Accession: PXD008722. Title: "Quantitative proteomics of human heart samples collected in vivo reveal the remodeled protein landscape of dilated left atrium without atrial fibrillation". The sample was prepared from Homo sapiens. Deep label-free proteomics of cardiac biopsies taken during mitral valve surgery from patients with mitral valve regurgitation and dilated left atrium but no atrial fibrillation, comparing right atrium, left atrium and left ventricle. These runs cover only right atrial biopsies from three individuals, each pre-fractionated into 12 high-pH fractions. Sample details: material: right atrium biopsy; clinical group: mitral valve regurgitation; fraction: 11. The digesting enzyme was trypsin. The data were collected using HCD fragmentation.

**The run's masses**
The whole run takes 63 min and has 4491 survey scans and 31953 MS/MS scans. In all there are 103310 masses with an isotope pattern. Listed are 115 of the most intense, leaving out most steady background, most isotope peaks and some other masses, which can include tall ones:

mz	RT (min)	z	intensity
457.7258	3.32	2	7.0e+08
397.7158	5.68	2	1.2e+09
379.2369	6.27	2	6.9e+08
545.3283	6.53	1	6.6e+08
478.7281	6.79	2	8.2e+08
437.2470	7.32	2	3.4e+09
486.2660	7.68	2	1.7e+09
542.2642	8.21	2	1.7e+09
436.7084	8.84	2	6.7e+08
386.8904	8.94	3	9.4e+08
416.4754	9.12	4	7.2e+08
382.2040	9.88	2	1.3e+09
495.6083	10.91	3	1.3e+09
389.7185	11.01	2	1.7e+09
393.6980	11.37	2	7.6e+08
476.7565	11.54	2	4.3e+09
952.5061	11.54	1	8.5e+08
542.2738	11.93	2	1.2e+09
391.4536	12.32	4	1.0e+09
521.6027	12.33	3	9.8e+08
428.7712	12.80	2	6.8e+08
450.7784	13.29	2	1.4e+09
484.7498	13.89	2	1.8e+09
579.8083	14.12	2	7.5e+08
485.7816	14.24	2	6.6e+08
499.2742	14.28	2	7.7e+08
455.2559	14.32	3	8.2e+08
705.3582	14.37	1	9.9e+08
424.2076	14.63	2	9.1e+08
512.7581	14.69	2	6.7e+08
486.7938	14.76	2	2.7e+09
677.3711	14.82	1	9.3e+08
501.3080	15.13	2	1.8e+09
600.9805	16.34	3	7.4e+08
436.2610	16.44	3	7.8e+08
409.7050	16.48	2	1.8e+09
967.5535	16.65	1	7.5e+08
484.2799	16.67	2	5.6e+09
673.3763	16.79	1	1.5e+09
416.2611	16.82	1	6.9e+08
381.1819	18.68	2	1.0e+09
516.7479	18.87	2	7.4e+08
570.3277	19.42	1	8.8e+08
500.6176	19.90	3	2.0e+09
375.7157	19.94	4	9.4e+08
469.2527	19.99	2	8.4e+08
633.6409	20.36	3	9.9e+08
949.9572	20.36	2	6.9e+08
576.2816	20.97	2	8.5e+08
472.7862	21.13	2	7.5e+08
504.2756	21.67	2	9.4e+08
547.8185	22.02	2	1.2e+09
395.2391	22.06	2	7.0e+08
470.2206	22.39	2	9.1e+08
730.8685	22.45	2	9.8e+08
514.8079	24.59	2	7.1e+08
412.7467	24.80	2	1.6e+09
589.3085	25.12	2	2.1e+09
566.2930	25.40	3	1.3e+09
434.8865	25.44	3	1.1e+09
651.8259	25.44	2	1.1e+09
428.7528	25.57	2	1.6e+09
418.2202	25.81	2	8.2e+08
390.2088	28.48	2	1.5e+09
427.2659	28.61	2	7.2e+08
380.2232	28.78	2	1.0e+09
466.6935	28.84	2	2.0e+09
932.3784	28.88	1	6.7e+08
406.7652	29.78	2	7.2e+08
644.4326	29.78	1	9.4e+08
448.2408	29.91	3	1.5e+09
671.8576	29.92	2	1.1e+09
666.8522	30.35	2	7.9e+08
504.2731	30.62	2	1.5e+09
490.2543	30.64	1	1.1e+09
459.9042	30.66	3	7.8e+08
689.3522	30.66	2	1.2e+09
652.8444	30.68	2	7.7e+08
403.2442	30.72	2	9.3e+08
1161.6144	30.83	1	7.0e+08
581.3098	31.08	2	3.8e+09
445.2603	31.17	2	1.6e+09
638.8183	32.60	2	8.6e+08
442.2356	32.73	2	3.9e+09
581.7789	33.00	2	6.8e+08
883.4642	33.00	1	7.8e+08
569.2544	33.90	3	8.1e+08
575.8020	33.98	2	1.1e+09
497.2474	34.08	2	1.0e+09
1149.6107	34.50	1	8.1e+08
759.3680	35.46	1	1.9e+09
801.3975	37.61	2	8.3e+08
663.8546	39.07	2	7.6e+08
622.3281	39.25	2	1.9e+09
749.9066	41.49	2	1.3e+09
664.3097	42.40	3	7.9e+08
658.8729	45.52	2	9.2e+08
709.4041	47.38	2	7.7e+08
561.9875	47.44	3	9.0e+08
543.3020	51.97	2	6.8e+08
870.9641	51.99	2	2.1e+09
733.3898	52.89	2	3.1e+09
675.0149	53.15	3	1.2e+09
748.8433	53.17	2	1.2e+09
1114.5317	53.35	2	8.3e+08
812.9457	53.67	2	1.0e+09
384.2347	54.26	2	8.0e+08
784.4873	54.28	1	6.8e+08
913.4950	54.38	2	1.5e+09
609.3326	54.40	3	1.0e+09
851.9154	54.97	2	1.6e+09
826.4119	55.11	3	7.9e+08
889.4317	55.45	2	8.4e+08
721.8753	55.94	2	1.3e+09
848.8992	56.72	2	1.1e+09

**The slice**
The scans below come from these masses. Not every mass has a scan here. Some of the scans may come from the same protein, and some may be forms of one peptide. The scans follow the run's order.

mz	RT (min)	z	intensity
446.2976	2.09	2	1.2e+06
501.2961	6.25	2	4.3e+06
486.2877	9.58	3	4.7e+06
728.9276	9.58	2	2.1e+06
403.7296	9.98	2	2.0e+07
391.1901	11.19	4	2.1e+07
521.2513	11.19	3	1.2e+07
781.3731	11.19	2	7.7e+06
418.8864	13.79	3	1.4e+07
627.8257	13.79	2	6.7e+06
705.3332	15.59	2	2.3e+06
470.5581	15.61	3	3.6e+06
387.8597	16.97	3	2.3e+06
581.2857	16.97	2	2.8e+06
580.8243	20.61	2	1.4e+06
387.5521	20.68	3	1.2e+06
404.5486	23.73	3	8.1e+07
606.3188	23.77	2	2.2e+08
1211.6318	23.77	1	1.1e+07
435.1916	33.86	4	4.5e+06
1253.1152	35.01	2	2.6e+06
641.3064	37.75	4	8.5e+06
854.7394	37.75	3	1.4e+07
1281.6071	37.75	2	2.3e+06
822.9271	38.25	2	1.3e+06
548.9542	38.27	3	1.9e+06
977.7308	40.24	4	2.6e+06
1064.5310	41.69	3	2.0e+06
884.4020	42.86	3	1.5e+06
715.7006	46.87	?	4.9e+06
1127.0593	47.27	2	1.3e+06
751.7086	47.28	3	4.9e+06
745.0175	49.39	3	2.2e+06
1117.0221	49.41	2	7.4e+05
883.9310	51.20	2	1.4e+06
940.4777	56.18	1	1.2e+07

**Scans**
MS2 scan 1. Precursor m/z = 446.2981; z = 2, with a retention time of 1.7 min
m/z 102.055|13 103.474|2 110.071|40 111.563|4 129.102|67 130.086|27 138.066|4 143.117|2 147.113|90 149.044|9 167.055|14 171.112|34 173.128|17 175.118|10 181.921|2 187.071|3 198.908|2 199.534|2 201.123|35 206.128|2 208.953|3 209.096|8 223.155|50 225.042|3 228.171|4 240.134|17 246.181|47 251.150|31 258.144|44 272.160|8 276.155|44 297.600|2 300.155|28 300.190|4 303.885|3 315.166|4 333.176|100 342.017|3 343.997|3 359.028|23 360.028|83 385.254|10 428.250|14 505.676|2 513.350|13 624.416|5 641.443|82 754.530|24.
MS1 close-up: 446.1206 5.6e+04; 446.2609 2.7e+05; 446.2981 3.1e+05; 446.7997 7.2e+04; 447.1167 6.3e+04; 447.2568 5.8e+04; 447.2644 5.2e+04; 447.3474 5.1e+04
Fragment annotation:
ion	m/z
y_1+	175.118
y_3+	385.254
y_4+	513.350
y_5+	641.443
y_6+	754.530
b_2+	251.150
y_5-NH3+	624.416
a_2+	223.155
immonium H	110.071
Matches: {"HIKKPIR": "firm"}

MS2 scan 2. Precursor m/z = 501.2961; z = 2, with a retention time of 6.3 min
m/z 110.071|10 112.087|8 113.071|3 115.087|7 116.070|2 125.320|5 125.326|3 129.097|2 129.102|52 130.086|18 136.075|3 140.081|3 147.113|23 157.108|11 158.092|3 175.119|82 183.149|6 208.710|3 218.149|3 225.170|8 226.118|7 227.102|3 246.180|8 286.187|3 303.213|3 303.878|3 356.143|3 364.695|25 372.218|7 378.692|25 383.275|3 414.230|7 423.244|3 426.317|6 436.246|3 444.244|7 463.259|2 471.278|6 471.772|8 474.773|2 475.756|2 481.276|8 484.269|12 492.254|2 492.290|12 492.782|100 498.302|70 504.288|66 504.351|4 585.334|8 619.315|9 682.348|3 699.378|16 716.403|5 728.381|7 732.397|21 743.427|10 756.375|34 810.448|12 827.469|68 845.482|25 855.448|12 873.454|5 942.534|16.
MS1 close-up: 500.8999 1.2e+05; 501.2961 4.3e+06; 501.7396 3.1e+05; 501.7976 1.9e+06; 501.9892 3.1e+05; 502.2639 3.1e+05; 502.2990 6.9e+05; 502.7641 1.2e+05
Fragment annotation:
ion	m/z
y_1+	175.119
y_2+	303.213
y_4+	504.288
y_5+	619.315
y_6+	732.397
y_7+	845.482
y_7++	423.244
b_3+	383.275
b_4+	498.302
b_5+	585.334
b_6+	699.378
b_7+	827.469
y_1-H2O+	157.108
y_1-NH3+	158.092
y_2-NH3+	286.187
b_4-NH3+	481.276
b_6-NH3+	682.348
b_7-NH3+	810.448
precursor-H2O++	492.290
precursor-NH3++	492.782
immonium R-NH3	112.087
Matches: {"RILDSNKR": "firm"}

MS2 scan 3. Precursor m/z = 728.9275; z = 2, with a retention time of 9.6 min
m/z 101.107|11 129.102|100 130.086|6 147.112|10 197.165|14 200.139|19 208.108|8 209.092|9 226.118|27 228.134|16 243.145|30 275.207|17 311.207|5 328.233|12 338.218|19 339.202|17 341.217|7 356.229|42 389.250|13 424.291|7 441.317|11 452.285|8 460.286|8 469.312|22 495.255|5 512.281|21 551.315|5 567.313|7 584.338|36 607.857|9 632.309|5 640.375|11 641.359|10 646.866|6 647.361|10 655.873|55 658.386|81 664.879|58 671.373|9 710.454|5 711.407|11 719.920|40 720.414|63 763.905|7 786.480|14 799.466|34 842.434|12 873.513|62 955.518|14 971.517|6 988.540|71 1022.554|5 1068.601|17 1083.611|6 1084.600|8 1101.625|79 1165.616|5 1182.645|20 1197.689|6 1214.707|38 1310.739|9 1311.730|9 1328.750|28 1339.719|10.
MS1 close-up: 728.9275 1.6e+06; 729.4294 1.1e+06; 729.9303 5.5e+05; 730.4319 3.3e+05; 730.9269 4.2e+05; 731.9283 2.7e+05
Fragment annotation:
ion	m/z
y_1+	147.112
y_2+	275.207
y_3+	389.250
y_4+	460.286
y_6+	658.386
y_7+	786.480
y_8+	873.513
y_9+	988.540
y_10+	1101.625
y_10++	551.315
y_11+	1214.707
y_11++	607.857
y_12+	1328.750
y_12++	664.879
b_2+	243.145
b_3+	356.229
b_4+	469.312
b_5+	584.338
b_6+	671.373
b_7+	799.466
b_10+	1068.601
b_11+	1182.645
b_12+	1310.739
b_12++	655.873
y_1-H2O+	129.102
y_1-NH3+	130.086
y_6-H2O+	640.375
y_6-NH3+	641.359
y_9-NH3+	971.517
y_10-H2O+	1083.611
y_10-NH3+	1084.600
y_11-NH3+	1197.689
y_12-NH3+	1311.730
b_2-NH3+	226.118
b_3-H2O+	338.218
b_3-NH3+	339.202
b_4-NH3+	452.285
b_5-NH3+	567.313
b_11-NH3+	1165.616
b_12-H2O++	646.866
b_12-NH3++	647.361
a_1+	101.107
a_3+	328.233
a_4+	441.317
precursor-H2O++	719.920
precursor-NH3++	720.414
int(NI-CO)	200.139
int(NI)	228.134
int(NIL)	341.217
int(PTANK)	512.281
Matches: {"KNILDSKPTANKK": "firm"}

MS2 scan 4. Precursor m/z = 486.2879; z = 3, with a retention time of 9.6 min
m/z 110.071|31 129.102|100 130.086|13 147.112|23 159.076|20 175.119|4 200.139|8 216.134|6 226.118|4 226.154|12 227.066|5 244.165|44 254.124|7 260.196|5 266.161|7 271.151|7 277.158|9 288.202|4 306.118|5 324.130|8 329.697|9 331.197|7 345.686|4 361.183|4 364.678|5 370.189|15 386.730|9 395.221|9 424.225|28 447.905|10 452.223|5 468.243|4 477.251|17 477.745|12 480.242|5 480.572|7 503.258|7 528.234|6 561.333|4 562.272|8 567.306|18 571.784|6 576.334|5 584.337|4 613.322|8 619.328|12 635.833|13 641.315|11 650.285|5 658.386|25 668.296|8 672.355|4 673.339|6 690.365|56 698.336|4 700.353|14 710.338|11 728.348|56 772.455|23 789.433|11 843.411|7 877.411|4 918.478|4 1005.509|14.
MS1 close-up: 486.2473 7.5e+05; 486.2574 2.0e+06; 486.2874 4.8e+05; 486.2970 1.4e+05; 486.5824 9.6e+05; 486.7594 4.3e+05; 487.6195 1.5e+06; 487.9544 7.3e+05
Same neutral mass as scan 3, in a different charge state and at about the same time. Recurring here: scan 3's b_5+, y_1+ and y_6+.
Fragment annotation:
ion	m/z
y_1+	147.112
y_5+	561.333
y_6+	658.386
y_6++	329.697
b_5+	584.337
y_1-H2O+	129.102
y_1-NH3+	130.086
b_2-NH3+	226.118
b_4-H2O++	226.154
Matches: {"KNILDSKPTANKK": "good"}

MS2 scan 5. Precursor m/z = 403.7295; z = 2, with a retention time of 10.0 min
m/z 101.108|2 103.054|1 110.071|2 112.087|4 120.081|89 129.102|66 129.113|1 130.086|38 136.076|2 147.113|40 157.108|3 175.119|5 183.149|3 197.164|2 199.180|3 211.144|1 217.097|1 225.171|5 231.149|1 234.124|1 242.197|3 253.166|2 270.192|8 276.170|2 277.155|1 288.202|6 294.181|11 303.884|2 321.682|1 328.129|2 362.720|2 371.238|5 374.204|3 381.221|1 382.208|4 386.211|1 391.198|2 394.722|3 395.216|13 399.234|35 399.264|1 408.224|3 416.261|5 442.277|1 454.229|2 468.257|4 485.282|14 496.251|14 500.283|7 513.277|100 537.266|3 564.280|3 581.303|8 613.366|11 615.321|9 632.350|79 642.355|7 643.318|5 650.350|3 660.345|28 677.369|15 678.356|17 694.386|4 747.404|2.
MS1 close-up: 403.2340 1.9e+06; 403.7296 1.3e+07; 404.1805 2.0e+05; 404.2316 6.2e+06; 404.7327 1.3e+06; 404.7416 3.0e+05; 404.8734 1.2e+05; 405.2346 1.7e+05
Fragment annotation:
ion	m/z
y_1+	147.113
y_2+	294.181
y_4+	408.224
y_5+	537.266
y_6+	650.350
b_2+	270.192
b_3+	399.234
b_5+	513.277
b_6+	660.345
y_1-H2O+	129.102
y_1-NH3+	130.086
y_2-H2O+	276.170
y_2-NH3+	277.155
y_4-NH3+	391.198
b_2-NH3+	253.166
b_3-H2O+	381.221
b_3-NH3+	382.208
b_5-NH3+	496.251
b_6-NH3+	643.318
a_1+	129.113
a_2+	242.197
a_3+	371.238
a_5+	485.282
a_6+	632.350
precursor-H2O++	394.722
precursor-NH3++	395.216
immonium K	101.108
immonium R-NH3	112.087
immonium F	120.081
Matches: {"RIEGGFK": "tentative", "REIGGFK": "speculative"}
The order of two neighbouring residues is in doubt.

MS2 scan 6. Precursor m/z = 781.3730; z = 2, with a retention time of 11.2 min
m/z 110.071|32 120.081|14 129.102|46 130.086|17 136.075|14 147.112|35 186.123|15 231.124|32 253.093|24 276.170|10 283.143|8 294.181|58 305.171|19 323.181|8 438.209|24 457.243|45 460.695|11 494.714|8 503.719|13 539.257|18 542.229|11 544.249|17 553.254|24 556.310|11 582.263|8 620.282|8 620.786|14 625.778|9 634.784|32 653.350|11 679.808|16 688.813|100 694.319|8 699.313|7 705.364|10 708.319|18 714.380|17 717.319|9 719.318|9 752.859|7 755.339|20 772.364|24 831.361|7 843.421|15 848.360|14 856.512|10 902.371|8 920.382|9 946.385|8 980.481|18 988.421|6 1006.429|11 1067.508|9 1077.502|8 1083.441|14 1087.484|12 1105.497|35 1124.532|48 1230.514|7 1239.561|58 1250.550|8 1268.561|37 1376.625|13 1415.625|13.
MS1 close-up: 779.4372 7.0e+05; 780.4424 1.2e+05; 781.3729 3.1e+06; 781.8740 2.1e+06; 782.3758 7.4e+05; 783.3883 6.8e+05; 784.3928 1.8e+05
Fragment annotation:
ion	m/z
y_1+	147.112
y_2+	294.181
y_3+	457.243
y_4+	556.310
y_6+	714.380
y_7+	843.421
y_8+	980.481
y_9+	1067.508
y_10+	1124.532
y_11+	1239.561
y_11++	620.282
y_12+	1376.625
y_12++	688.813
y_13++	752.859
b_2+	186.123
b_3+	323.181
b_4+	438.209
b_6+	582.263
b_7+	719.318
b_8+	848.360
b_10+	1006.429
b_10++	503.719
b_11+	1105.497
b_11++	553.254
b_12+	1268.561
b_12++	634.784
b_13+	1415.625
b_13++	708.319
y_1-H2O+	129.102
y_1-NH3+	130.086
y_2-H2O+	276.170
y_12-H2O++	679.808
b_3-H2O+	305.171
b_10-H2O+	988.421
b_10-H2O++	494.714
b_11-H2O+	1087.484
b_11-H2O++	544.249
b_12-H2O+	1250.550
b_12-H2O++	625.778
b_13-H2O++	699.313
a_11+	1077.502
precursor-H2O++	772.364
int(HD)	253.093
immonium H	110.071
immonium F	120.081
immonium Y	136.075
Matches: {"GKHDGSHEGTVYFK": "firm"}

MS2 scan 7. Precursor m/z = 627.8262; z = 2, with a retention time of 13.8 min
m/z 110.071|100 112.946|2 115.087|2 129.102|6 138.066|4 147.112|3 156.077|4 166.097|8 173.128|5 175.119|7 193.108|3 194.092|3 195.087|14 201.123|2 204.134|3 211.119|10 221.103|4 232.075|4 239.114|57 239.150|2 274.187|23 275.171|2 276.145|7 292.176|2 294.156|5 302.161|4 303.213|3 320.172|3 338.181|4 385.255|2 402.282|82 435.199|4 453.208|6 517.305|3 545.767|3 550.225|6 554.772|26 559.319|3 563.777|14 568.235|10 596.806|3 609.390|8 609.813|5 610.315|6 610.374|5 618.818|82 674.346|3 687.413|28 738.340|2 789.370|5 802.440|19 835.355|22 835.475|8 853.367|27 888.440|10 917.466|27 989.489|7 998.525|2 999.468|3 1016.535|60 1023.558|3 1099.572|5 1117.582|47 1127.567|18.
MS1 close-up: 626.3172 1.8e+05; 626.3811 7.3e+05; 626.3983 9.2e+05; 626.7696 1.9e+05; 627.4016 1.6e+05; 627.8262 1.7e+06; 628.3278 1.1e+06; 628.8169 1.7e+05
Fragment annotation:
ion	m/z
y_1+	147.112
y_2+	303.213
y_3+	402.282
y_4+	517.305
y_6+	687.413
y_7+	802.440
y_8+	917.466
y_9+	1016.535
y_10+	1117.582
b_2+	239.114
b_3+	338.181
b_4+	453.208
b_5+	568.235
b_7+	738.340
b_8+	853.367
b_10++	554.772
y_1-H2O+	129.102
y_3-NH3+	385.255
y_9-H2O+	998.525
y_10-H2O+	1099.572
b_2-H2O+	221.103
b_3-H2O+	320.172
b_4-H2O+	435.199
b_5-H2O+	550.225
b_8-H2O+	835.355
b_10-H2O++	545.767
a_2+	211.119
precursor-H2O++	618.818
int(TV-CO)	173.128
int(TV)	201.123
immonium H	110.071
Matches: {"HTVDDGLDVRK": "firm"}

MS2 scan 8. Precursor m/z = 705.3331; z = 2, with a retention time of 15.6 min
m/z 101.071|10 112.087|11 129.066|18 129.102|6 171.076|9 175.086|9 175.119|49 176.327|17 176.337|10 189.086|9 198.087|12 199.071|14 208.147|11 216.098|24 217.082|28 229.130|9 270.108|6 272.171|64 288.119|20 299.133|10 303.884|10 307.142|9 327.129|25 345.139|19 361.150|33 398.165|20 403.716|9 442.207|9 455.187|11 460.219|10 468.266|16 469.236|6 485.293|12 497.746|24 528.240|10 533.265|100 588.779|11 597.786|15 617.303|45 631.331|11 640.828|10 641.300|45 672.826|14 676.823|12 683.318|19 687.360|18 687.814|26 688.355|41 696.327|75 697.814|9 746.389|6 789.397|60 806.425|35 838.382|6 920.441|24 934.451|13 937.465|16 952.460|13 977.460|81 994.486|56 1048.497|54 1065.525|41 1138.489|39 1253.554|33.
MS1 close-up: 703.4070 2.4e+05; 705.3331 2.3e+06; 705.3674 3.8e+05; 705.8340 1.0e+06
Fragment annotation:
ion	m/z
y_1+	175.119
y_2+	272.171
y_4+	485.293
y_7+	806.425
y_7++	403.716
y_8+	937.465
y_8++	469.236
y_9+	994.486
y_9++	497.746
y_10+	1065.525
y_10++	533.265
y_11++	597.786
y_12++	641.300
y_13++	676.823
b_2+	129.066
b_3+	216.098
b_4+	345.139
b_12+	1138.489
y_4-NH3+	468.266
y_5-NH3+	631.331
y_6-NH3+	688.355
y_7-NH3+	789.397
y_8-NH3+	920.441
y_9-NH3+	977.460
y_10-NH3+	1048.497
y_11-H2O++	588.779
b_3-H2O+	198.087
b_4-H2O+	327.129
b_5-H2O+	398.165
b_6-H2O+	455.187
a_2+	101.071
precursor-H2O++	696.327
int(SQ[+0.9840]-CO)	189.086
int(SQ[+0.9840]-H2O)	199.071
int(SQ[+0.9840])	217.082
int(ASQ[+0.9840]-H2O)	270.108
int(ASQ[+0.9840])	288.119
int(AGMT)	361.150
immonium R-NH3	112.087
Matches: {"GASQ[+0.9840]AGMTGYGRPR": "firm"}

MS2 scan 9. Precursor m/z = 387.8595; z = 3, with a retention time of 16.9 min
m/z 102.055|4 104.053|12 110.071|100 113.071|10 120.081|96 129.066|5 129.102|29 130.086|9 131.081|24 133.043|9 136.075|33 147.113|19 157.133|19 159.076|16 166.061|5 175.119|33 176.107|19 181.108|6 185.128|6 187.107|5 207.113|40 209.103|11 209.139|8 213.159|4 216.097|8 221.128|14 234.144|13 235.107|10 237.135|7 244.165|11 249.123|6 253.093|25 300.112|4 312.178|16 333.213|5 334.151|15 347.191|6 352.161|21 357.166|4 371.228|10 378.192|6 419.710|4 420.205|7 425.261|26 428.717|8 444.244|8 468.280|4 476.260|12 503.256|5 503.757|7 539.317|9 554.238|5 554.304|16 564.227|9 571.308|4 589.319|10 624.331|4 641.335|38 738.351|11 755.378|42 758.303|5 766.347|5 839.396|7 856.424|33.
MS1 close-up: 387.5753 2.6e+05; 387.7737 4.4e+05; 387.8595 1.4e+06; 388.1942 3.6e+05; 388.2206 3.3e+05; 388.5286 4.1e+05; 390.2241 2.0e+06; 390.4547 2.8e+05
Fragment annotation:
ion	m/z
y_1+	175.119
y_2+	312.178
y_3+	425.261
y_4+	554.304
y_5+	641.335
y_6+	755.378
y_6++	378.192
y_7+	856.424
y_7++	428.717
b_2+	159.076
y_6-NH3+	738.351
y_7-NH3+	839.396
y_7-H2O++	419.710
y_7-NH3++	420.205
a_2+	131.081
int(SF-CO)	207.113
int(TN)	216.097
int(FT-CO)	221.128
int(SF)	235.107
int(FT)	249.123
immonium E	102.055
immonium H	110.071
immonium F	120.081
Matches: {"ASFTNSELHR": "firm"}
Probably mixed in: HDVMAHVHTFGHC[+57.0215]C[+57.0215]PK/5 at m/z 387.37, with y_1+ 147.113, y_2+ 244.165, b_2+ 253.093, b_3+ 352.161, b_5+ 554.238, y_4+ 564.227, y_6+ 758.303

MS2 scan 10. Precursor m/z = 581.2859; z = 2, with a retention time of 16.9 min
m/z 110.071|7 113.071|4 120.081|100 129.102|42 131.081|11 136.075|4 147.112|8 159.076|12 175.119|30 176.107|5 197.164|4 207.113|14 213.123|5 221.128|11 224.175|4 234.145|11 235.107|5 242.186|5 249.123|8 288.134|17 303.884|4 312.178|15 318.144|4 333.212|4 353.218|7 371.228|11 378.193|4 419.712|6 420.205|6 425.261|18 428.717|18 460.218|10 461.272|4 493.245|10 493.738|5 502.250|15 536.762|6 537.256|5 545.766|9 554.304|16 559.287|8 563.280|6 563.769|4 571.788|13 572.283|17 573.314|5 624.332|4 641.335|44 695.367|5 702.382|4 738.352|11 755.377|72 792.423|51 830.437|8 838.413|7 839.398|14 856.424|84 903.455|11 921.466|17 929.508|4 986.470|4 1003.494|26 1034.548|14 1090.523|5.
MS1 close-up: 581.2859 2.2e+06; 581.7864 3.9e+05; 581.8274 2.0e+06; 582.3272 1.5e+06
The same neutral mass as scan 9, in a different charge state and at about the same time. Recurring here: scan 9's y_2+, y_3+, y_4+, y_5+, y_6+, y_6++, y_7+ and y_7++.
Fragment annotation:
ion	m/z
y_1+	175.119
y_2+	312.178
y_3+	425.261
y_4+	554.304
y_5+	641.335
y_6+	755.377
y_6++	378.193
y_7+	856.424
y_7++	428.717
y_8+	1003.494
y_8++	502.250
y_9+	1090.523
y_9++	545.766
b_2+	159.076
y_6-NH3+	738.352
y_7-H2O+	838.413
y_7-NH3+	839.398
y_7-H2O++	419.712
y_7-NH3++	420.205
y_8-NH3+	986.470
y_8-H2O++	493.245
y_8-NH3++	493.738
y_9-H2O++	536.762
y_9-NH3++	537.256
b_3-H2O+	288.134
a_2+	131.081
precursor-H2O++	572.283
int(SF-CO)	207.113
int(FT-CO)	221.128
int(SF)	235.107
int(FT)	249.123
immonium H	110.071
immonium F	120.081
Matches: {"ASFTNSELHR": "firm"}

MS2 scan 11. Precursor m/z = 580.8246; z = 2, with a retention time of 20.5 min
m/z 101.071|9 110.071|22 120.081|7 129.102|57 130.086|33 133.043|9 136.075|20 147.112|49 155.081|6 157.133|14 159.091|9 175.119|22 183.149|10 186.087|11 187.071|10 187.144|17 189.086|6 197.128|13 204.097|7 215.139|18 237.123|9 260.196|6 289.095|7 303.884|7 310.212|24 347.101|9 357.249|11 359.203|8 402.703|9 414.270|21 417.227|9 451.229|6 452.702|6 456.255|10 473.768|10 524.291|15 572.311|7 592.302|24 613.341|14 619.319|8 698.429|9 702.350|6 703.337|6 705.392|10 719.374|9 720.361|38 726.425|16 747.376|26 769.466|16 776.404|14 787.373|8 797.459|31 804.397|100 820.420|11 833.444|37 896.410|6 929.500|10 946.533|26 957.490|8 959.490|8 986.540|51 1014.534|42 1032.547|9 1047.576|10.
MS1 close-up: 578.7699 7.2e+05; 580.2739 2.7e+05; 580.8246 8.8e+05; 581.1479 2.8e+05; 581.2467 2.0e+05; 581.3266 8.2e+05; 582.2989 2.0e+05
Fragment annotation:
ion	m/z
y_1+	147.112
y_2+	260.196
y_3+	357.249
y_4+	414.270
y_6+	705.392
y_7+	820.420
b_4+	456.255
b_5+	619.319
b_6+	747.376
b_7+	804.397
b_7++	402.703
b_8++	451.229
b_9+	1014.534
y_1-H2O+	129.102
y_1-NH3+	130.086
y_8-NH3+	959.490
b_7-NH3+	787.373
a_2+	157.133
a_7+	776.404
a_9+	986.540
precursor-NH3++	572.311
immonium Q	101.071
immonium Y	136.075
Matches: {"AIRDYQGPLK": "firm"}

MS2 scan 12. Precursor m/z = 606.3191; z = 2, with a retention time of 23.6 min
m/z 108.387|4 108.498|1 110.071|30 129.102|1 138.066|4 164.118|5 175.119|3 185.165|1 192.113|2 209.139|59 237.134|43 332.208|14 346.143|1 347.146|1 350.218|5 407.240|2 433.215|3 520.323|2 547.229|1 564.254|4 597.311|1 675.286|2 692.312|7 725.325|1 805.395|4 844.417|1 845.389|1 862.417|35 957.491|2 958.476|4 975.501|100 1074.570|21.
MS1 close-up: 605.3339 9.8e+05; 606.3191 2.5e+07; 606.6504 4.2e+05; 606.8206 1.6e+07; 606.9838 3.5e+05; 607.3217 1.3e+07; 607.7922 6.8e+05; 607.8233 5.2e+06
Fragment annotation:
ion	m/z
y_1+	175.119
y_4+	433.215
y_5+	564.254
y_6+	692.312
y_7+	805.395
y_8+	862.417
y_9+	975.501
y_10+	1074.570
b_2+	237.134
b_3+	350.218
b_4+	407.240
b_5+	520.323
y_5-NH3+	547.229
y_6-NH3+	675.286
y_8-NH3+	845.389
y_9-H2O+	957.491
y_9-NH3+	958.476
b_3-H2O+	332.208
a_2+	209.139
precursor-H2O++	597.311
immonium H	110.071
Matches: {"HVIGLQMGSNR": "firm"}

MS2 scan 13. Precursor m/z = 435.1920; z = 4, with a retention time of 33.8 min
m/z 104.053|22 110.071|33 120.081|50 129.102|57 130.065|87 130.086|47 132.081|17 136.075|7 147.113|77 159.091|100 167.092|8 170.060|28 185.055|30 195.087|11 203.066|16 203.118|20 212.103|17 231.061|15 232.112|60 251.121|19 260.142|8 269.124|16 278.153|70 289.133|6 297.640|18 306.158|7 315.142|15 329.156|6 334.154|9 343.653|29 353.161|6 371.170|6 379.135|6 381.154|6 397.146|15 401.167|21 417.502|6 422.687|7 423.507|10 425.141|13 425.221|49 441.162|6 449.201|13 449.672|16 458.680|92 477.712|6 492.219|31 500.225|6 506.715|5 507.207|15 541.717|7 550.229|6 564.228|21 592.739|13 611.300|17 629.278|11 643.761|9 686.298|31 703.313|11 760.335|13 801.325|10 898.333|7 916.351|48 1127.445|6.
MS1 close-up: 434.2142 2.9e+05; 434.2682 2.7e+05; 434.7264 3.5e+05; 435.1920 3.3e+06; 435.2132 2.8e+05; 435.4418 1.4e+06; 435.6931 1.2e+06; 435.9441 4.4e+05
Fragment annotation:
ion	m/z
y_1+	147.113
y_2+	278.153
y_3+	425.221
y_4+	611.300
b_2+	231.061
b_4+	425.141
b_7+	801.325
b_7++	401.167
b_8+	916.351
b_8++	458.680
b_9++	507.207
b_10+	1127.445
b_10++	564.228
y_1-H2O+	129.102
y_1-NH3+	130.086
y_2-H2O+	260.142
y_4-NH3++	297.640
b_8-H2O++	449.672
a_2+	203.066
a_4+	397.146
int(GH-CO)	167.092
int(GH)	195.087
int(PN)	212.103
int(WF-CO)	306.158
int(RGD)	329.156
int(WF)	334.154
int(YRGD)	492.219
immonium M	104.053
immonium H	110.071
immonium F	120.081
immonium Y	136.075
immonium W	159.091
Matches: {"N[+0.9840]DGHYRGDPNWFMK": "firm"}

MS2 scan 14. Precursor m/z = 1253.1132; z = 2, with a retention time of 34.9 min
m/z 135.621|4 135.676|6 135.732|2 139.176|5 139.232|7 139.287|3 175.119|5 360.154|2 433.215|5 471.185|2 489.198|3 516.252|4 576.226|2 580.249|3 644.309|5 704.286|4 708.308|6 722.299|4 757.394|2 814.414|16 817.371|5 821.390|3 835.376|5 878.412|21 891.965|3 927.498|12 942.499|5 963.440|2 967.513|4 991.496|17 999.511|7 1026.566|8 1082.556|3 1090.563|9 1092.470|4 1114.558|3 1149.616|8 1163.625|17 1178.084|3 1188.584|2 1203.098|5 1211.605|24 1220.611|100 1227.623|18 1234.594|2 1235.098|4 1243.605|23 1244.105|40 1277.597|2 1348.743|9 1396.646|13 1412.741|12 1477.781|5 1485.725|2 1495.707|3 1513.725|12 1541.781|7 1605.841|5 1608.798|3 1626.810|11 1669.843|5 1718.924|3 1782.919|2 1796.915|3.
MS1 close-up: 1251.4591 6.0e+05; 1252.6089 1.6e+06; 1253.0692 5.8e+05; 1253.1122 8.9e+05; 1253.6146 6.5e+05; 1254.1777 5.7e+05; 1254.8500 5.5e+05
Fragment annotation:
ion	m/z
y_1+	175.119
y_4+	433.215
y_5+	580.249
y_6+	708.308
y_7+	821.390
y_8+	878.412
y_9+	991.496
y_10+	1090.563
y_11+	1227.623
y_13+	1412.741
y_14+	1541.781
y_15+	1669.843
y_16+	1782.919
y_16++	891.965
y_18++	999.511
y_20++	1114.558
b_6+	722.299
b_7+	835.376
b_8+	963.440
b_11+	1277.597
b_13+	1513.725
b_14+	1626.810
b_16+	1796.915
y_5-CH4SO+	516.252
y_6-CH4SO+	644.309
y_7-CH4SO+	757.394
y_8-CH4SO+	814.414
y_9-CH4SO+	927.498
y_10-CH4SO+	1026.566
y_11-CH4SO+	1163.625
y_13-CH4SO+	1348.743
y_14-CH4SO+	1477.781
y_15-CH4SO+	1605.841
y_16-CH4SO+	1718.924
y_18-CH4SO++	967.513
y_20-CH4SO++	1082.556
b_3-H2O+	360.154
b_4-H2O+	489.198
b_5-H2O+	576.226
b_6-H2O+	704.286
b_7-H2O+	817.371
b_12-H2O+	1396.646
b_13-H2O+	1495.707
b_14-H2O+	1608.798
a_13+	1485.725
precursor-CH4SO++	1220.611
precursor-H2O++	1243.605
precursor-NH3++	1244.105
Matches: {"EFTESQLQEGKHVIGLQM[+15.9949]GSNR isolated at M+1": "firm"}

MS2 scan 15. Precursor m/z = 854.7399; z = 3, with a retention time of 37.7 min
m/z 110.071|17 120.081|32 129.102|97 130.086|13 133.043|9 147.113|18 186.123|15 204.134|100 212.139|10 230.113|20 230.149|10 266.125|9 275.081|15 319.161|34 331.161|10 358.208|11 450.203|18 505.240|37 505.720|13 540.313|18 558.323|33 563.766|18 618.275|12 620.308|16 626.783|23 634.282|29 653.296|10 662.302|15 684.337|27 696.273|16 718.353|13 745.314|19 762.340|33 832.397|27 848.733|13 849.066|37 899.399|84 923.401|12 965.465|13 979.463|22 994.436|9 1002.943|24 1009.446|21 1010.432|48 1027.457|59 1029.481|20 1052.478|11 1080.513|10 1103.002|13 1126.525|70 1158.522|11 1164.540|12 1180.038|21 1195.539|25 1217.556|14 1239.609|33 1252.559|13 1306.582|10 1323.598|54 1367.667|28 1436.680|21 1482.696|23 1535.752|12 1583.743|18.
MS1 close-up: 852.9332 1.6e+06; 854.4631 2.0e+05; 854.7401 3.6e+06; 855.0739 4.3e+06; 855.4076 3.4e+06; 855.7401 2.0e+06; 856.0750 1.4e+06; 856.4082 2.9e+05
Fragment annotation:
ion	m/z
y_1+	147.113
y_2+	204.134
y_3+	319.161
y_4+	505.240
y_5+	634.282
y_6+	762.340
y_7+	899.399
y_7++	450.203
y_8+	1027.457
y_9+	1126.525
y_9++	563.766
y_10+	1239.609
y_10++	620.308
y_12+	1367.667
y_12++	684.337
y_13+	1482.696
y_14+	1583.743
y_17++	1002.943
y_18++	1052.478
y_19++	1103.002
y_21++	1217.556
b_2+	230.149
b_3+	358.208
b_5+	558.323
b_6+	718.353
b_7+	832.397
b_8+	979.463
b_9+	1080.513
b_10+	1195.539
b_11+	1252.559
b_11++	626.783
b_12+	1323.598
b_12++	662.302
b_13+	1436.680
b_14+	1535.752
b_18++	1029.481
b_20++	1180.038
y_1-H2O+	129.102
y_1-NH3+	130.086
y_2-H2O+	186.123
y_6-NH3+	745.314
y_8-H2O+	1009.446
y_8-NH3+	1010.432
y_8-NH3++	505.720
y_17-NH3++	994.436
y_20-NH3++	1158.522
b_2-H2O+	212.139
b_5-H2O+	540.313
b_11-NH3++	618.275
b_12-NH3+	1306.582
b_12-H2O++	653.296
precursor-H2O+++	848.733
precursor-NH3+++	849.066
int(TQ)	230.113
int(QH)	266.125
int(C[+57.0215]N)	275.081
int(TQT)	331.161
immonium H	110.071
immonium F	120.081
immonium C(cam)	133.043
Matches: {"KTQTVC[+57.0215]NFTDGALVQHQEWDGK": "firm"}

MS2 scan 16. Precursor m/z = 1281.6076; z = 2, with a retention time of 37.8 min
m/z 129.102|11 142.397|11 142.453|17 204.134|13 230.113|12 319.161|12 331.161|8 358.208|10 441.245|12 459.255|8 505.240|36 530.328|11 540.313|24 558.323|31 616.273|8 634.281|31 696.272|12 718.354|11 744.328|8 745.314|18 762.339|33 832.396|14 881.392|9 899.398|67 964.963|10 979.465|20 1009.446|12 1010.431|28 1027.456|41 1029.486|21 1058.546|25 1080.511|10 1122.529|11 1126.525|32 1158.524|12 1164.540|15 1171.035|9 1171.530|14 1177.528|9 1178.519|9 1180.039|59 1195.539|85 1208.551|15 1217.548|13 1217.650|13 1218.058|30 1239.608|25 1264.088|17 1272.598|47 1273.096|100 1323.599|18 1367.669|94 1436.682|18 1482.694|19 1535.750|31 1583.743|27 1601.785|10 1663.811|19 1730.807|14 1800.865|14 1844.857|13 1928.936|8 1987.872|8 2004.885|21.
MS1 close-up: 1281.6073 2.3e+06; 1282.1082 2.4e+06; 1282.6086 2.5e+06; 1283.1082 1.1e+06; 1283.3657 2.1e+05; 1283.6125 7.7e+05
Same neutral mass as scan 15, at another charge and at about the same time. Recurring here: that scan's y_7+, y_8+, y_9+, y_10+, y_12+, y_13+, y_14+ and y_21++.
Fragment annotation:
ion	m/z
y_2+	204.134
y_3+	319.161
y_4+	505.240
y_5+	634.281
y_6+	762.339
y_7+	899.398
y_8+	1027.456
y_9+	1126.525
y_10+	1239.608
y_12+	1367.669
y_13+	1482.694
y_14+	1583.743
y_15+	1730.807
y_16+	1844.857
y_17+	2004.885
y_21++	1217.548
b_3+	358.208
b_4+	459.255
b_5+	558.323
b_6+	718.354
b_7+	832.396
b_8+	979.465
b_9+	1080.511
b_10+	1195.539
b_12+	1323.599
b_13+	1436.682
b_14+	1535.750
b_15+	1663.811
b_16+	1800.865
b_17+	1928.936
b_17++	964.963
b_18++	1029.486
b_19++	1122.529
b_20++	1180.039
b_21++	1208.551
y_1-H2O+	129.102
y_5-H2O+	616.273
y_6-H2O+	744.328
y_6-NH3+	745.314
y_7-H2O+	881.392
y_8-H2O+	1009.446
y_8-NH3+	1010.431
y_17-NH3+	1987.872
y_20-NH3++	1158.524
b_4-H2O+	441.245
b_5-H2O+	540.313
b_10-H2O+	1177.528
b_10-NH3+	1178.519
b_20-H2O++	1171.035
b_20-NH3++	1171.530
a_5+	530.328
precursor-H2O++	1272.598
precursor-NH3++	1273.096
int(TQ)	230.113
int(TQT)	331.161
y_21++ M+1	1218.058
Matches: {"KTQTVC[+57.0215]NFTDGALVQHQEWDGK": "firm"}

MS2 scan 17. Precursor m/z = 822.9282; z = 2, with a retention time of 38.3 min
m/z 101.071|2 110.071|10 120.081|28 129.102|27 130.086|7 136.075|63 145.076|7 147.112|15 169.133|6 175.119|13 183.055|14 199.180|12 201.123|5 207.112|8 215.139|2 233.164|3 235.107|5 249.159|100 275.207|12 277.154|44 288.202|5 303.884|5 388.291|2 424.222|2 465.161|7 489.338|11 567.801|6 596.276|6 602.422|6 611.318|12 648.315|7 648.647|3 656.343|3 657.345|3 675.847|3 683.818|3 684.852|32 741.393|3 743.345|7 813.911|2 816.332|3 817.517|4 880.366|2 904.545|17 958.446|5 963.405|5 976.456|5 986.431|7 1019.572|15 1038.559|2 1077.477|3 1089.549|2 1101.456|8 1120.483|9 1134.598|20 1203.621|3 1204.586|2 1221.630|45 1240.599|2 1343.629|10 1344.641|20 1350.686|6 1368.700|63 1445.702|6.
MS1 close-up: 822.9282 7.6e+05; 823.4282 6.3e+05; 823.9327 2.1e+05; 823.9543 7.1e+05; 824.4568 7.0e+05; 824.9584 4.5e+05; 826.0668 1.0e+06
Fragment annotation:
ion	m/z
y_1+	147.112
y_2+	275.207
y_3+	388.291
y_4+	489.338
y_5+	602.422
y_7+	817.517
y_8+	904.545
y_9+	1019.572
y_10+	1134.598
y_10++	567.801
y_11+	1221.630
y_11++	611.318
y_12+	1368.700
y_12++	684.852
y_13++	741.393
b_2+	277.154
b_3+	424.222
y_1-H2O+	129.102
y_1-NH3+	130.086
y_11-H2O+	1203.621
y_12-H2O+	1350.686
y_12-H2O++	675.847
a_2+	249.159
int(FS-CO)	207.112
int(LT)	215.139
int(FS)	235.107
int(FSDD)	465.161
immonium Q	101.071
immonium F	120.081
immonium Y	136.075
Matches: {"YIFSDDSSQLTIKK": "firm"}

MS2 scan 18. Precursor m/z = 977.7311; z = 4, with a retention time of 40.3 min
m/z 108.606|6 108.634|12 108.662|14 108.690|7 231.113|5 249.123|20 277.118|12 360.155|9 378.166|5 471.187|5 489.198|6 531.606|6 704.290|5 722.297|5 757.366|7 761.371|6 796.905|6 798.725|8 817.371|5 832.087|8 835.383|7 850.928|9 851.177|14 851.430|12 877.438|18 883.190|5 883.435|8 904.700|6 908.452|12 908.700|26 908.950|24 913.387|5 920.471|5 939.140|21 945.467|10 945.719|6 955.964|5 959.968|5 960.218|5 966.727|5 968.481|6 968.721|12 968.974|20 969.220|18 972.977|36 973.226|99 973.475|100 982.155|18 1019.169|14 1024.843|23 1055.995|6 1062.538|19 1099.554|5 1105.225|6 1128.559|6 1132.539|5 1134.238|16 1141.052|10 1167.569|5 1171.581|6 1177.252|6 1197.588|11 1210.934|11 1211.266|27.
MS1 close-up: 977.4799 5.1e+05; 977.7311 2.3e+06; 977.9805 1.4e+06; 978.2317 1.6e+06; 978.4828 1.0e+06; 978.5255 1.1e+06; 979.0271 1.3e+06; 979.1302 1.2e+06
Fragment annotation:
ion	m/z
y_22+++	761.371
y_24+++	832.087
y_26+++	920.471
y_33++++	883.435
y_34+++	1211.266
y_34++++	908.700
y_35++++	945.467
b_2+	277.118
b_3+	378.166
b_6+	722.297
b_7+	835.383
b_13++	757.366
y_22-H2O++	1132.539
b_3-H2O+	360.155
b_4-H2O+	489.198
b_6-H2O+	704.290
b_7-H2O+	817.371
a_2+	249.123
precursor-H2O++++	973.226
precursor-NH3++++	973.475
y_34++++ M+1	908.950
y_35++++ M+1	945.719
Matches: {"EFTESQLQEGKHVIGLQM[+15.9949]GSNR[+14.0157]GASQAGMTGYGRPR": "speculative", "EFTESQLQEGKHVIGLQMGSNRGASQAGM[+15.9949]TGYGR[+14.0157]PR": "speculative", "EFTESQLQEGKHVIGLQMGSNR[+14.0157]GASQAGM[+15.9949]TGYGRPR": "speculative"}
The site of the modification is ambiguous.

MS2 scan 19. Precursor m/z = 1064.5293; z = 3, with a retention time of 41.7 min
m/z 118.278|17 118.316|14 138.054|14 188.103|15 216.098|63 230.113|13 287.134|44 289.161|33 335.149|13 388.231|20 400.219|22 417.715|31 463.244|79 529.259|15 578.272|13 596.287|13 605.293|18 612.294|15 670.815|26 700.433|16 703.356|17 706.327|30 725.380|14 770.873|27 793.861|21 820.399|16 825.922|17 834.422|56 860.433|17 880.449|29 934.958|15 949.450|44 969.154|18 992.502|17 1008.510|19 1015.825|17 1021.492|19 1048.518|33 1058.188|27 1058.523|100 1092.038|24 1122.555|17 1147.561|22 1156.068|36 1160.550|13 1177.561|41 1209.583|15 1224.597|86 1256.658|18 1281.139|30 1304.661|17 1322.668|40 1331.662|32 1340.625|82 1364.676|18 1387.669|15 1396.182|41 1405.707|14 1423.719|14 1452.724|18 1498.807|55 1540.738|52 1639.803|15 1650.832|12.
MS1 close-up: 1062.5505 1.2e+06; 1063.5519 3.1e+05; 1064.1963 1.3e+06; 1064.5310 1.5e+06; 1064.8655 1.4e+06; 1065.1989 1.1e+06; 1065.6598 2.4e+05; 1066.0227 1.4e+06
Fragment annotation:
ion	m/z
y_3+	463.244
y_4+	578.272
y_5+	706.327
y_6+	834.422
y_6++	417.715
y_7+	949.450
y_8+	1048.518
y_9+	1177.561
y_10+	1340.625
y_10++	670.815
y_12+	1540.738
y_12++	770.873
y_13+	1639.803
y_13++	820.399
y_15++	934.958
y_18++	1092.038
y_19++	1156.068
y_20++	1224.597
y_21++	1281.139
y_22++	1331.662
y_23++	1396.182
y_24++	1452.724
y_25+++	992.502
b_2+	216.098
b_3+	287.134
b_4+	400.219
b_5+	529.259
b_8+	880.449
b_9+	1008.510
b_10+	1122.555
b_11+	1209.583
b_11++	605.293
b_12+	1322.668
b_13+	1423.719
b_15+	1650.832
b_15++	825.922
b_24++	1364.676
y_19-NH3++	1147.561
y_23-NH3++	1387.669
b_6-H2O+	612.294
b_7-H2O+	725.380
b_11-H2O++	596.287
b_12-H2O+	1304.661
b_13-H2O+	1405.707
b_13-H2O++	703.356
b_16-H2O++	860.433
a_2+	188.103
precursor-H2O+++	1058.188
precursor-NH3+++	1058.523
int(TQ)	230.113
Matches: {"NTALETLHQNSITQVSIYEVDKQDC[+57.0215]RK isolated at M+1": "good"}

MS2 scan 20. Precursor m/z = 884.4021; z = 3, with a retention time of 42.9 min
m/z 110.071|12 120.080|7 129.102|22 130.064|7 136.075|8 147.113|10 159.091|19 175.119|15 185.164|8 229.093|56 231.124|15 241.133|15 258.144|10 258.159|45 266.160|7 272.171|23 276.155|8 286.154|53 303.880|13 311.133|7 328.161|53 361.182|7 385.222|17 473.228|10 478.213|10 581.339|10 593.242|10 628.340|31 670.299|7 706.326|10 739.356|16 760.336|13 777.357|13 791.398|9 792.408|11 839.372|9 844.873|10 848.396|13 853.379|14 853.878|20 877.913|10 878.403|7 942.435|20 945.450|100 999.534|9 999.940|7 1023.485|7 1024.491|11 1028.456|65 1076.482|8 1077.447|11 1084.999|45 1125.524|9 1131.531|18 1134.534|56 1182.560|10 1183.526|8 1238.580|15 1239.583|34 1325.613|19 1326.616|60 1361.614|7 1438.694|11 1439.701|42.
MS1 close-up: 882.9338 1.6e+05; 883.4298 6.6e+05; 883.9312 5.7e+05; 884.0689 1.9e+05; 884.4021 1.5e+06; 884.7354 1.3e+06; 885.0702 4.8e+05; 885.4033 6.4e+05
Fragment annotation:
ion	m/z
y_1+	147.113
y_2+	276.155
y_4+	478.213
y_5+	593.242
y_6+	706.326
y_7+	777.357
y_8+	848.396
y_9+	945.450
y_9++	473.228
y_10+	1131.531
y_12+	1361.614
b_2+	266.160
b_6+	739.356
b_12++	760.336
b_13++	853.379
y_1-H2O+	129.102
y_2-H2O+	258.144
immonium H	110.071
immonium F	120.080
immonium W	159.091
b_13++ M+1	853.878
Matches: {"KHC[+57.0215]EALKDFC[+57.0215]TEWPAALDSDEK isolated at M+1": "firm"}

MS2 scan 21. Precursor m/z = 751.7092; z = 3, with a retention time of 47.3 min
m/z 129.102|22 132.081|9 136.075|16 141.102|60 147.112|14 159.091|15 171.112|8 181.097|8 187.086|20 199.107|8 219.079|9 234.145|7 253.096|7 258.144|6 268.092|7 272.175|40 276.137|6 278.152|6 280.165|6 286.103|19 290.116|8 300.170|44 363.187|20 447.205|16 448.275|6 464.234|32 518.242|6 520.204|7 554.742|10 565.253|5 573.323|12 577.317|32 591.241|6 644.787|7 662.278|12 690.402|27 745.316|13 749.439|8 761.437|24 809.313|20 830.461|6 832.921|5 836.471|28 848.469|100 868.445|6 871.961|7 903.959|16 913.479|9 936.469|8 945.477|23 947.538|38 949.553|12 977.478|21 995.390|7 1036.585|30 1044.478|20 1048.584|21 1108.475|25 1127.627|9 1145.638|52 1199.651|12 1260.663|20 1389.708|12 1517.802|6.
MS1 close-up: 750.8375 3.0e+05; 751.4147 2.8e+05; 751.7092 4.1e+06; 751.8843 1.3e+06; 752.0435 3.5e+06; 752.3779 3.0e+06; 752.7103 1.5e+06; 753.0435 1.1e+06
Fragment annotation:
ion	m/z
y_1+	147.112
y_3+	363.187
y_4+	464.234
y_5+	577.317
y_6+	690.402
y_7+	761.437
y_8+	848.469
y_9+	947.538
y_10+	1048.584
y_11+	1145.638
y_11++	573.323
y_12+	1260.663
y_13+	1389.708
y_14+	1517.802
y_15++	832.921
y_16++	868.445
y_17++	903.959
y_18++	977.478
b_2+	300.170
b_3+	447.205
b_4+	518.242
b_9+	1108.475
b_9++	554.742
y_1-H2O+	129.102
y_2-H2O+	258.144
y_8-H2O+	830.461
y_11-H2O+	1127.627
y_17-CH4SO++	871.961
y_18-CH4SO++	945.477
b_9-CH4SO+	1044.478
b_11-H2O++	644.787
a_2+	272.175
int(PT-CO)	171.112
int(PT-H2O)	181.097
int(PT)	199.107
int(M[+15.9949]A)	219.079
int(M[+15.9949]K)	276.137
int(M[+15.9949]AA)	290.116
int(M[+15.9949]KED)	520.204
immonium W	159.091
Matches: {"LWM[+15.9949]AAM[+15.9949]KEDPTVSALLTSEK": "firm"}

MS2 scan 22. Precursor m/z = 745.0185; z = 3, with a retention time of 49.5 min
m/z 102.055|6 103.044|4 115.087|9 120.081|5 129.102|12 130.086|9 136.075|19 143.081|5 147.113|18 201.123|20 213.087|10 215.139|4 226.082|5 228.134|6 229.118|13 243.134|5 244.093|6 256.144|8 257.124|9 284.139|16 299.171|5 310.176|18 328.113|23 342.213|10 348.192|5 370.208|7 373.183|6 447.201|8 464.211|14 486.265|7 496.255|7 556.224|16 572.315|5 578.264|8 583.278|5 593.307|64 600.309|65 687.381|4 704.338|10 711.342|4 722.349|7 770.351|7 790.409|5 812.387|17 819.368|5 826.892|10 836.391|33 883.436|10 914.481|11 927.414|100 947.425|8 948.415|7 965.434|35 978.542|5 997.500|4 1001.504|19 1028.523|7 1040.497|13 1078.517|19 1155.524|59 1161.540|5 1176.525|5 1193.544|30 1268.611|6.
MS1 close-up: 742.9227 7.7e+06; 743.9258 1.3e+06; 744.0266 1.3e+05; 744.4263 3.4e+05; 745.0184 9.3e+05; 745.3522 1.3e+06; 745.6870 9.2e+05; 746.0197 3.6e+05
Fragment annotation:
ion	m/z
y_1+	147.113
y_2+	310.176
y_3+	496.255
y_4+	593.307
y_5+	722.349
y_6+	836.391
y_7+	965.434
y_8+	1078.517
y_9+	1193.544
b_3+	373.183
b_4+	486.265
b_5+	600.309
b_7+	812.387
b_8+	927.414
b_8++	464.211
b_9+	1040.497
b_10+	1155.524
b_10++	578.264
b_11+	1268.611
y_1-H2O+	129.102
y_1-NH3+	130.086
y_5-H2O+	704.338
y_6-NH3+	819.368
y_7-H2O+	947.425
y_7-NH3+	948.415
y_9-NH3+	1176.525
b_5-NH3+	583.278
a_5+	572.315
int(DI-CO)	201.123
int(PD)	213.087
int(LE-CO)	215.139
int(EN-H2O)	226.082
int(IN)	228.134
int(DI)	229.118
int(LE)	243.134
int(EN)	244.093
int(PW-CO)	256.144
int(PW)	284.139
int(PDD)	328.113
int(PWY)	447.201
int(PDDID)	556.224
immonium E	102.055
immonium Y	136.075
Matches: {"TDRINPDDIDLENEPWYK": "firm"}

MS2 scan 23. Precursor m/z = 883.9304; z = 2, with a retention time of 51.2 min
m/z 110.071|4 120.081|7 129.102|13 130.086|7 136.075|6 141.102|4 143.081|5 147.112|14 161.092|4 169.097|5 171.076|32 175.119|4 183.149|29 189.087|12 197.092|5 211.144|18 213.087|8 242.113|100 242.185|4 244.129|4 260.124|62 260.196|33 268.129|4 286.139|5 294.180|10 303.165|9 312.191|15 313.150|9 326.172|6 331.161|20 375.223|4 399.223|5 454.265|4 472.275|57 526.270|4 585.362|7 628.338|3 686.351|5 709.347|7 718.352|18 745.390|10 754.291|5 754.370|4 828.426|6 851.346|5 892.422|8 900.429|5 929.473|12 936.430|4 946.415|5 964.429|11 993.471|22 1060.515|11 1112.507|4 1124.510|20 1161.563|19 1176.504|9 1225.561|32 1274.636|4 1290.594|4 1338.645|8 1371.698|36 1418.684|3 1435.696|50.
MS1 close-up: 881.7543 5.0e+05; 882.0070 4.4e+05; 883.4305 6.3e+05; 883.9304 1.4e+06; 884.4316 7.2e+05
Fragment annotation:
ion	m/z
y_1+	147.112
y_2+	260.196
y_3+	375.223
y_4+	472.275
y_5+	585.362
y_6+	745.390
y_7+	892.422
y_8+	993.471
y_9+	1124.510
y_10+	1225.561
y_11+	1338.645
y_12+	1435.696
y_12++	718.352
b_2+	189.087
b_3+	260.124
b_4+	331.161
y_1-H2O+	129.102
y_1-NH3+	130.086
y_2-H2O+	242.185
y_4-H2O+	454.265
y_7-CH4SO+	828.426
y_8-CH4SO+	929.473
y_9-CH4SO+	1060.515
y_10-CH4SO+	1161.563
y_12-CH4SO+	1371.698
y_12-CH4SO++	686.351
y_12-H2O++	709.347
b_2-H2O+	171.076
b_3-H2O+	242.113
b_4-H2O+	313.150
a_2+	161.092
a_4+	303.165
int(AP-CO)	141.102
int(AA)	143.081
int(AP)	169.097
int(PL-CO)	183.149
int(PL)	211.144
int(PD)	213.087
int(TAA)	244.129
int(PLT-H2O)	294.180
int(PLT)	312.191
int(LPD)	326.172
Matches: {"STAAPLTMTM[+15.9949]C[+57.0215]LPDLK isolated at M+1": "firm"}

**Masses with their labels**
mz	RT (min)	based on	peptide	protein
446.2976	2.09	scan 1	HIKKPIR	ARPC1A (or a close relative)
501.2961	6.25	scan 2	RILDSNKR	TNPO1
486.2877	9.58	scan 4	KNILDSKPTANKK	CORO1C
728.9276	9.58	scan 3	KNILDSKPTANKK	CORO1C
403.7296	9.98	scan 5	RIEGGFK (only a guess)	-
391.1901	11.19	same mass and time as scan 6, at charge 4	GKHDGSHEGTVYFK	TBCE
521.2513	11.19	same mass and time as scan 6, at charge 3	GKHDGSHEGTVYFK	TBCE
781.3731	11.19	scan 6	GKHDGSHEGTVYFK	TBCE
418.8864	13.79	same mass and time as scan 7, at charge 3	HTVDDGLDVRK	CAND2
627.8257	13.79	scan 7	HTVDDGLDVRK	CAND2
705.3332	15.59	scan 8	GASQ[+0.9840]AGMTGYGRPR	TAGLN
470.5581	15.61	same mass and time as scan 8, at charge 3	GASQ[+0.9840]AGMTGYGRPR	TAGLN
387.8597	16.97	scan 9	ASFTNSELHR	PTPN23
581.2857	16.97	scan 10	ASFTNSELHR	PTPN23
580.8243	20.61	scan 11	AIRDYQGPLK	ACLY
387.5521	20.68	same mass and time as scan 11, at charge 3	AIRDYQGPLK	ACLY
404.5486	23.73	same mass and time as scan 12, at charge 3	HVIGLQMGSNR	TAGLN
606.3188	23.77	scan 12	HVIGLQMGSNR	TAGLN
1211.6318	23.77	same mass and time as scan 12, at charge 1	HVIGLQMGSNR	TAGLN
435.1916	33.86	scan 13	N[+0.9840]DGHYRGDPNWFMK	TAGLN
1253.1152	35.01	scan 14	EFTESQLQEGKHVIGLQM[+15.9949]GSNR isolated at M+1	TAGLN
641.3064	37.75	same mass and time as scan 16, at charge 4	KTQTVC[+57.0215]NFTDGALVQHQEWDGK	FABP5
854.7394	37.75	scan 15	KTQTVC[+57.0215]NFTDGALVQHQEWDGK	FABP5
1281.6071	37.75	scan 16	KTQTVC[+57.0215]NFTDGALVQHQEWDGK	FABP5
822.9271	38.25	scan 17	YIFSDDSSQLTIKK	NCAM1
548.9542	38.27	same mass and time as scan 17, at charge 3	YIFSDDSSQLTIKK	NCAM1
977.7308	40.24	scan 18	EFTESQLQEGKHVIGLQM[+15.9949]GSNR[+14.0157]GASQAGMTGYGRPR (only a guess)	TAGLN, if the peptide is right
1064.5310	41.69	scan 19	NTALETLHQNSITQVSIYEVDKQDC[+57.0215]RK isolated at M+1	ARPC1A
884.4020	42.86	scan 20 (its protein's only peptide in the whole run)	KHC[+57.0215]EALKDFC[+57.0215]TEWPAALDSDEK isolated at M+1	MRPS35 (rests on one peptide)
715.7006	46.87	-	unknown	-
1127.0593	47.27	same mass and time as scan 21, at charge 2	LWM[+15.9949]AAM[+15.9949]KEDPTVSALLTSEK	GSTO1
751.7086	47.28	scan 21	LWM[+15.9949]AAM[+15.9949]KEDPTVSALLTSEK	GSTO1
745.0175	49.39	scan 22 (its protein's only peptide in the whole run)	TDRINPDDIDLENEPWYK	SORBS2 (rests on one peptide)
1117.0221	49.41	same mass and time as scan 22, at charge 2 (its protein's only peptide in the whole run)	TDRINPDDIDLENEPWYK	SORBS2 (rests on one peptide)
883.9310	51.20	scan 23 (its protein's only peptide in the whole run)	STAAPLTMTM[+15.9949]C[+57.0215]LPDLK isolated at M+1	POFUT1 (rests on one peptide)
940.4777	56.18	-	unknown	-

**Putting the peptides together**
- Scans 1 and 19: 2 peptides of Actin-related protein 2/3 complex subunit 1A (ARPC1A, Q92747). These scans cover residues 136-142 and 316-342 of its 370 residues. 1 of the peptides could also come from a close relative.
- Scans 8, 12, 13 and 14: 4 peptides of Transgelin (TAGLN, Q01995). These scans cover residues 141-154 and 162-197 of its 201 residues. Scan 18 may belong here too.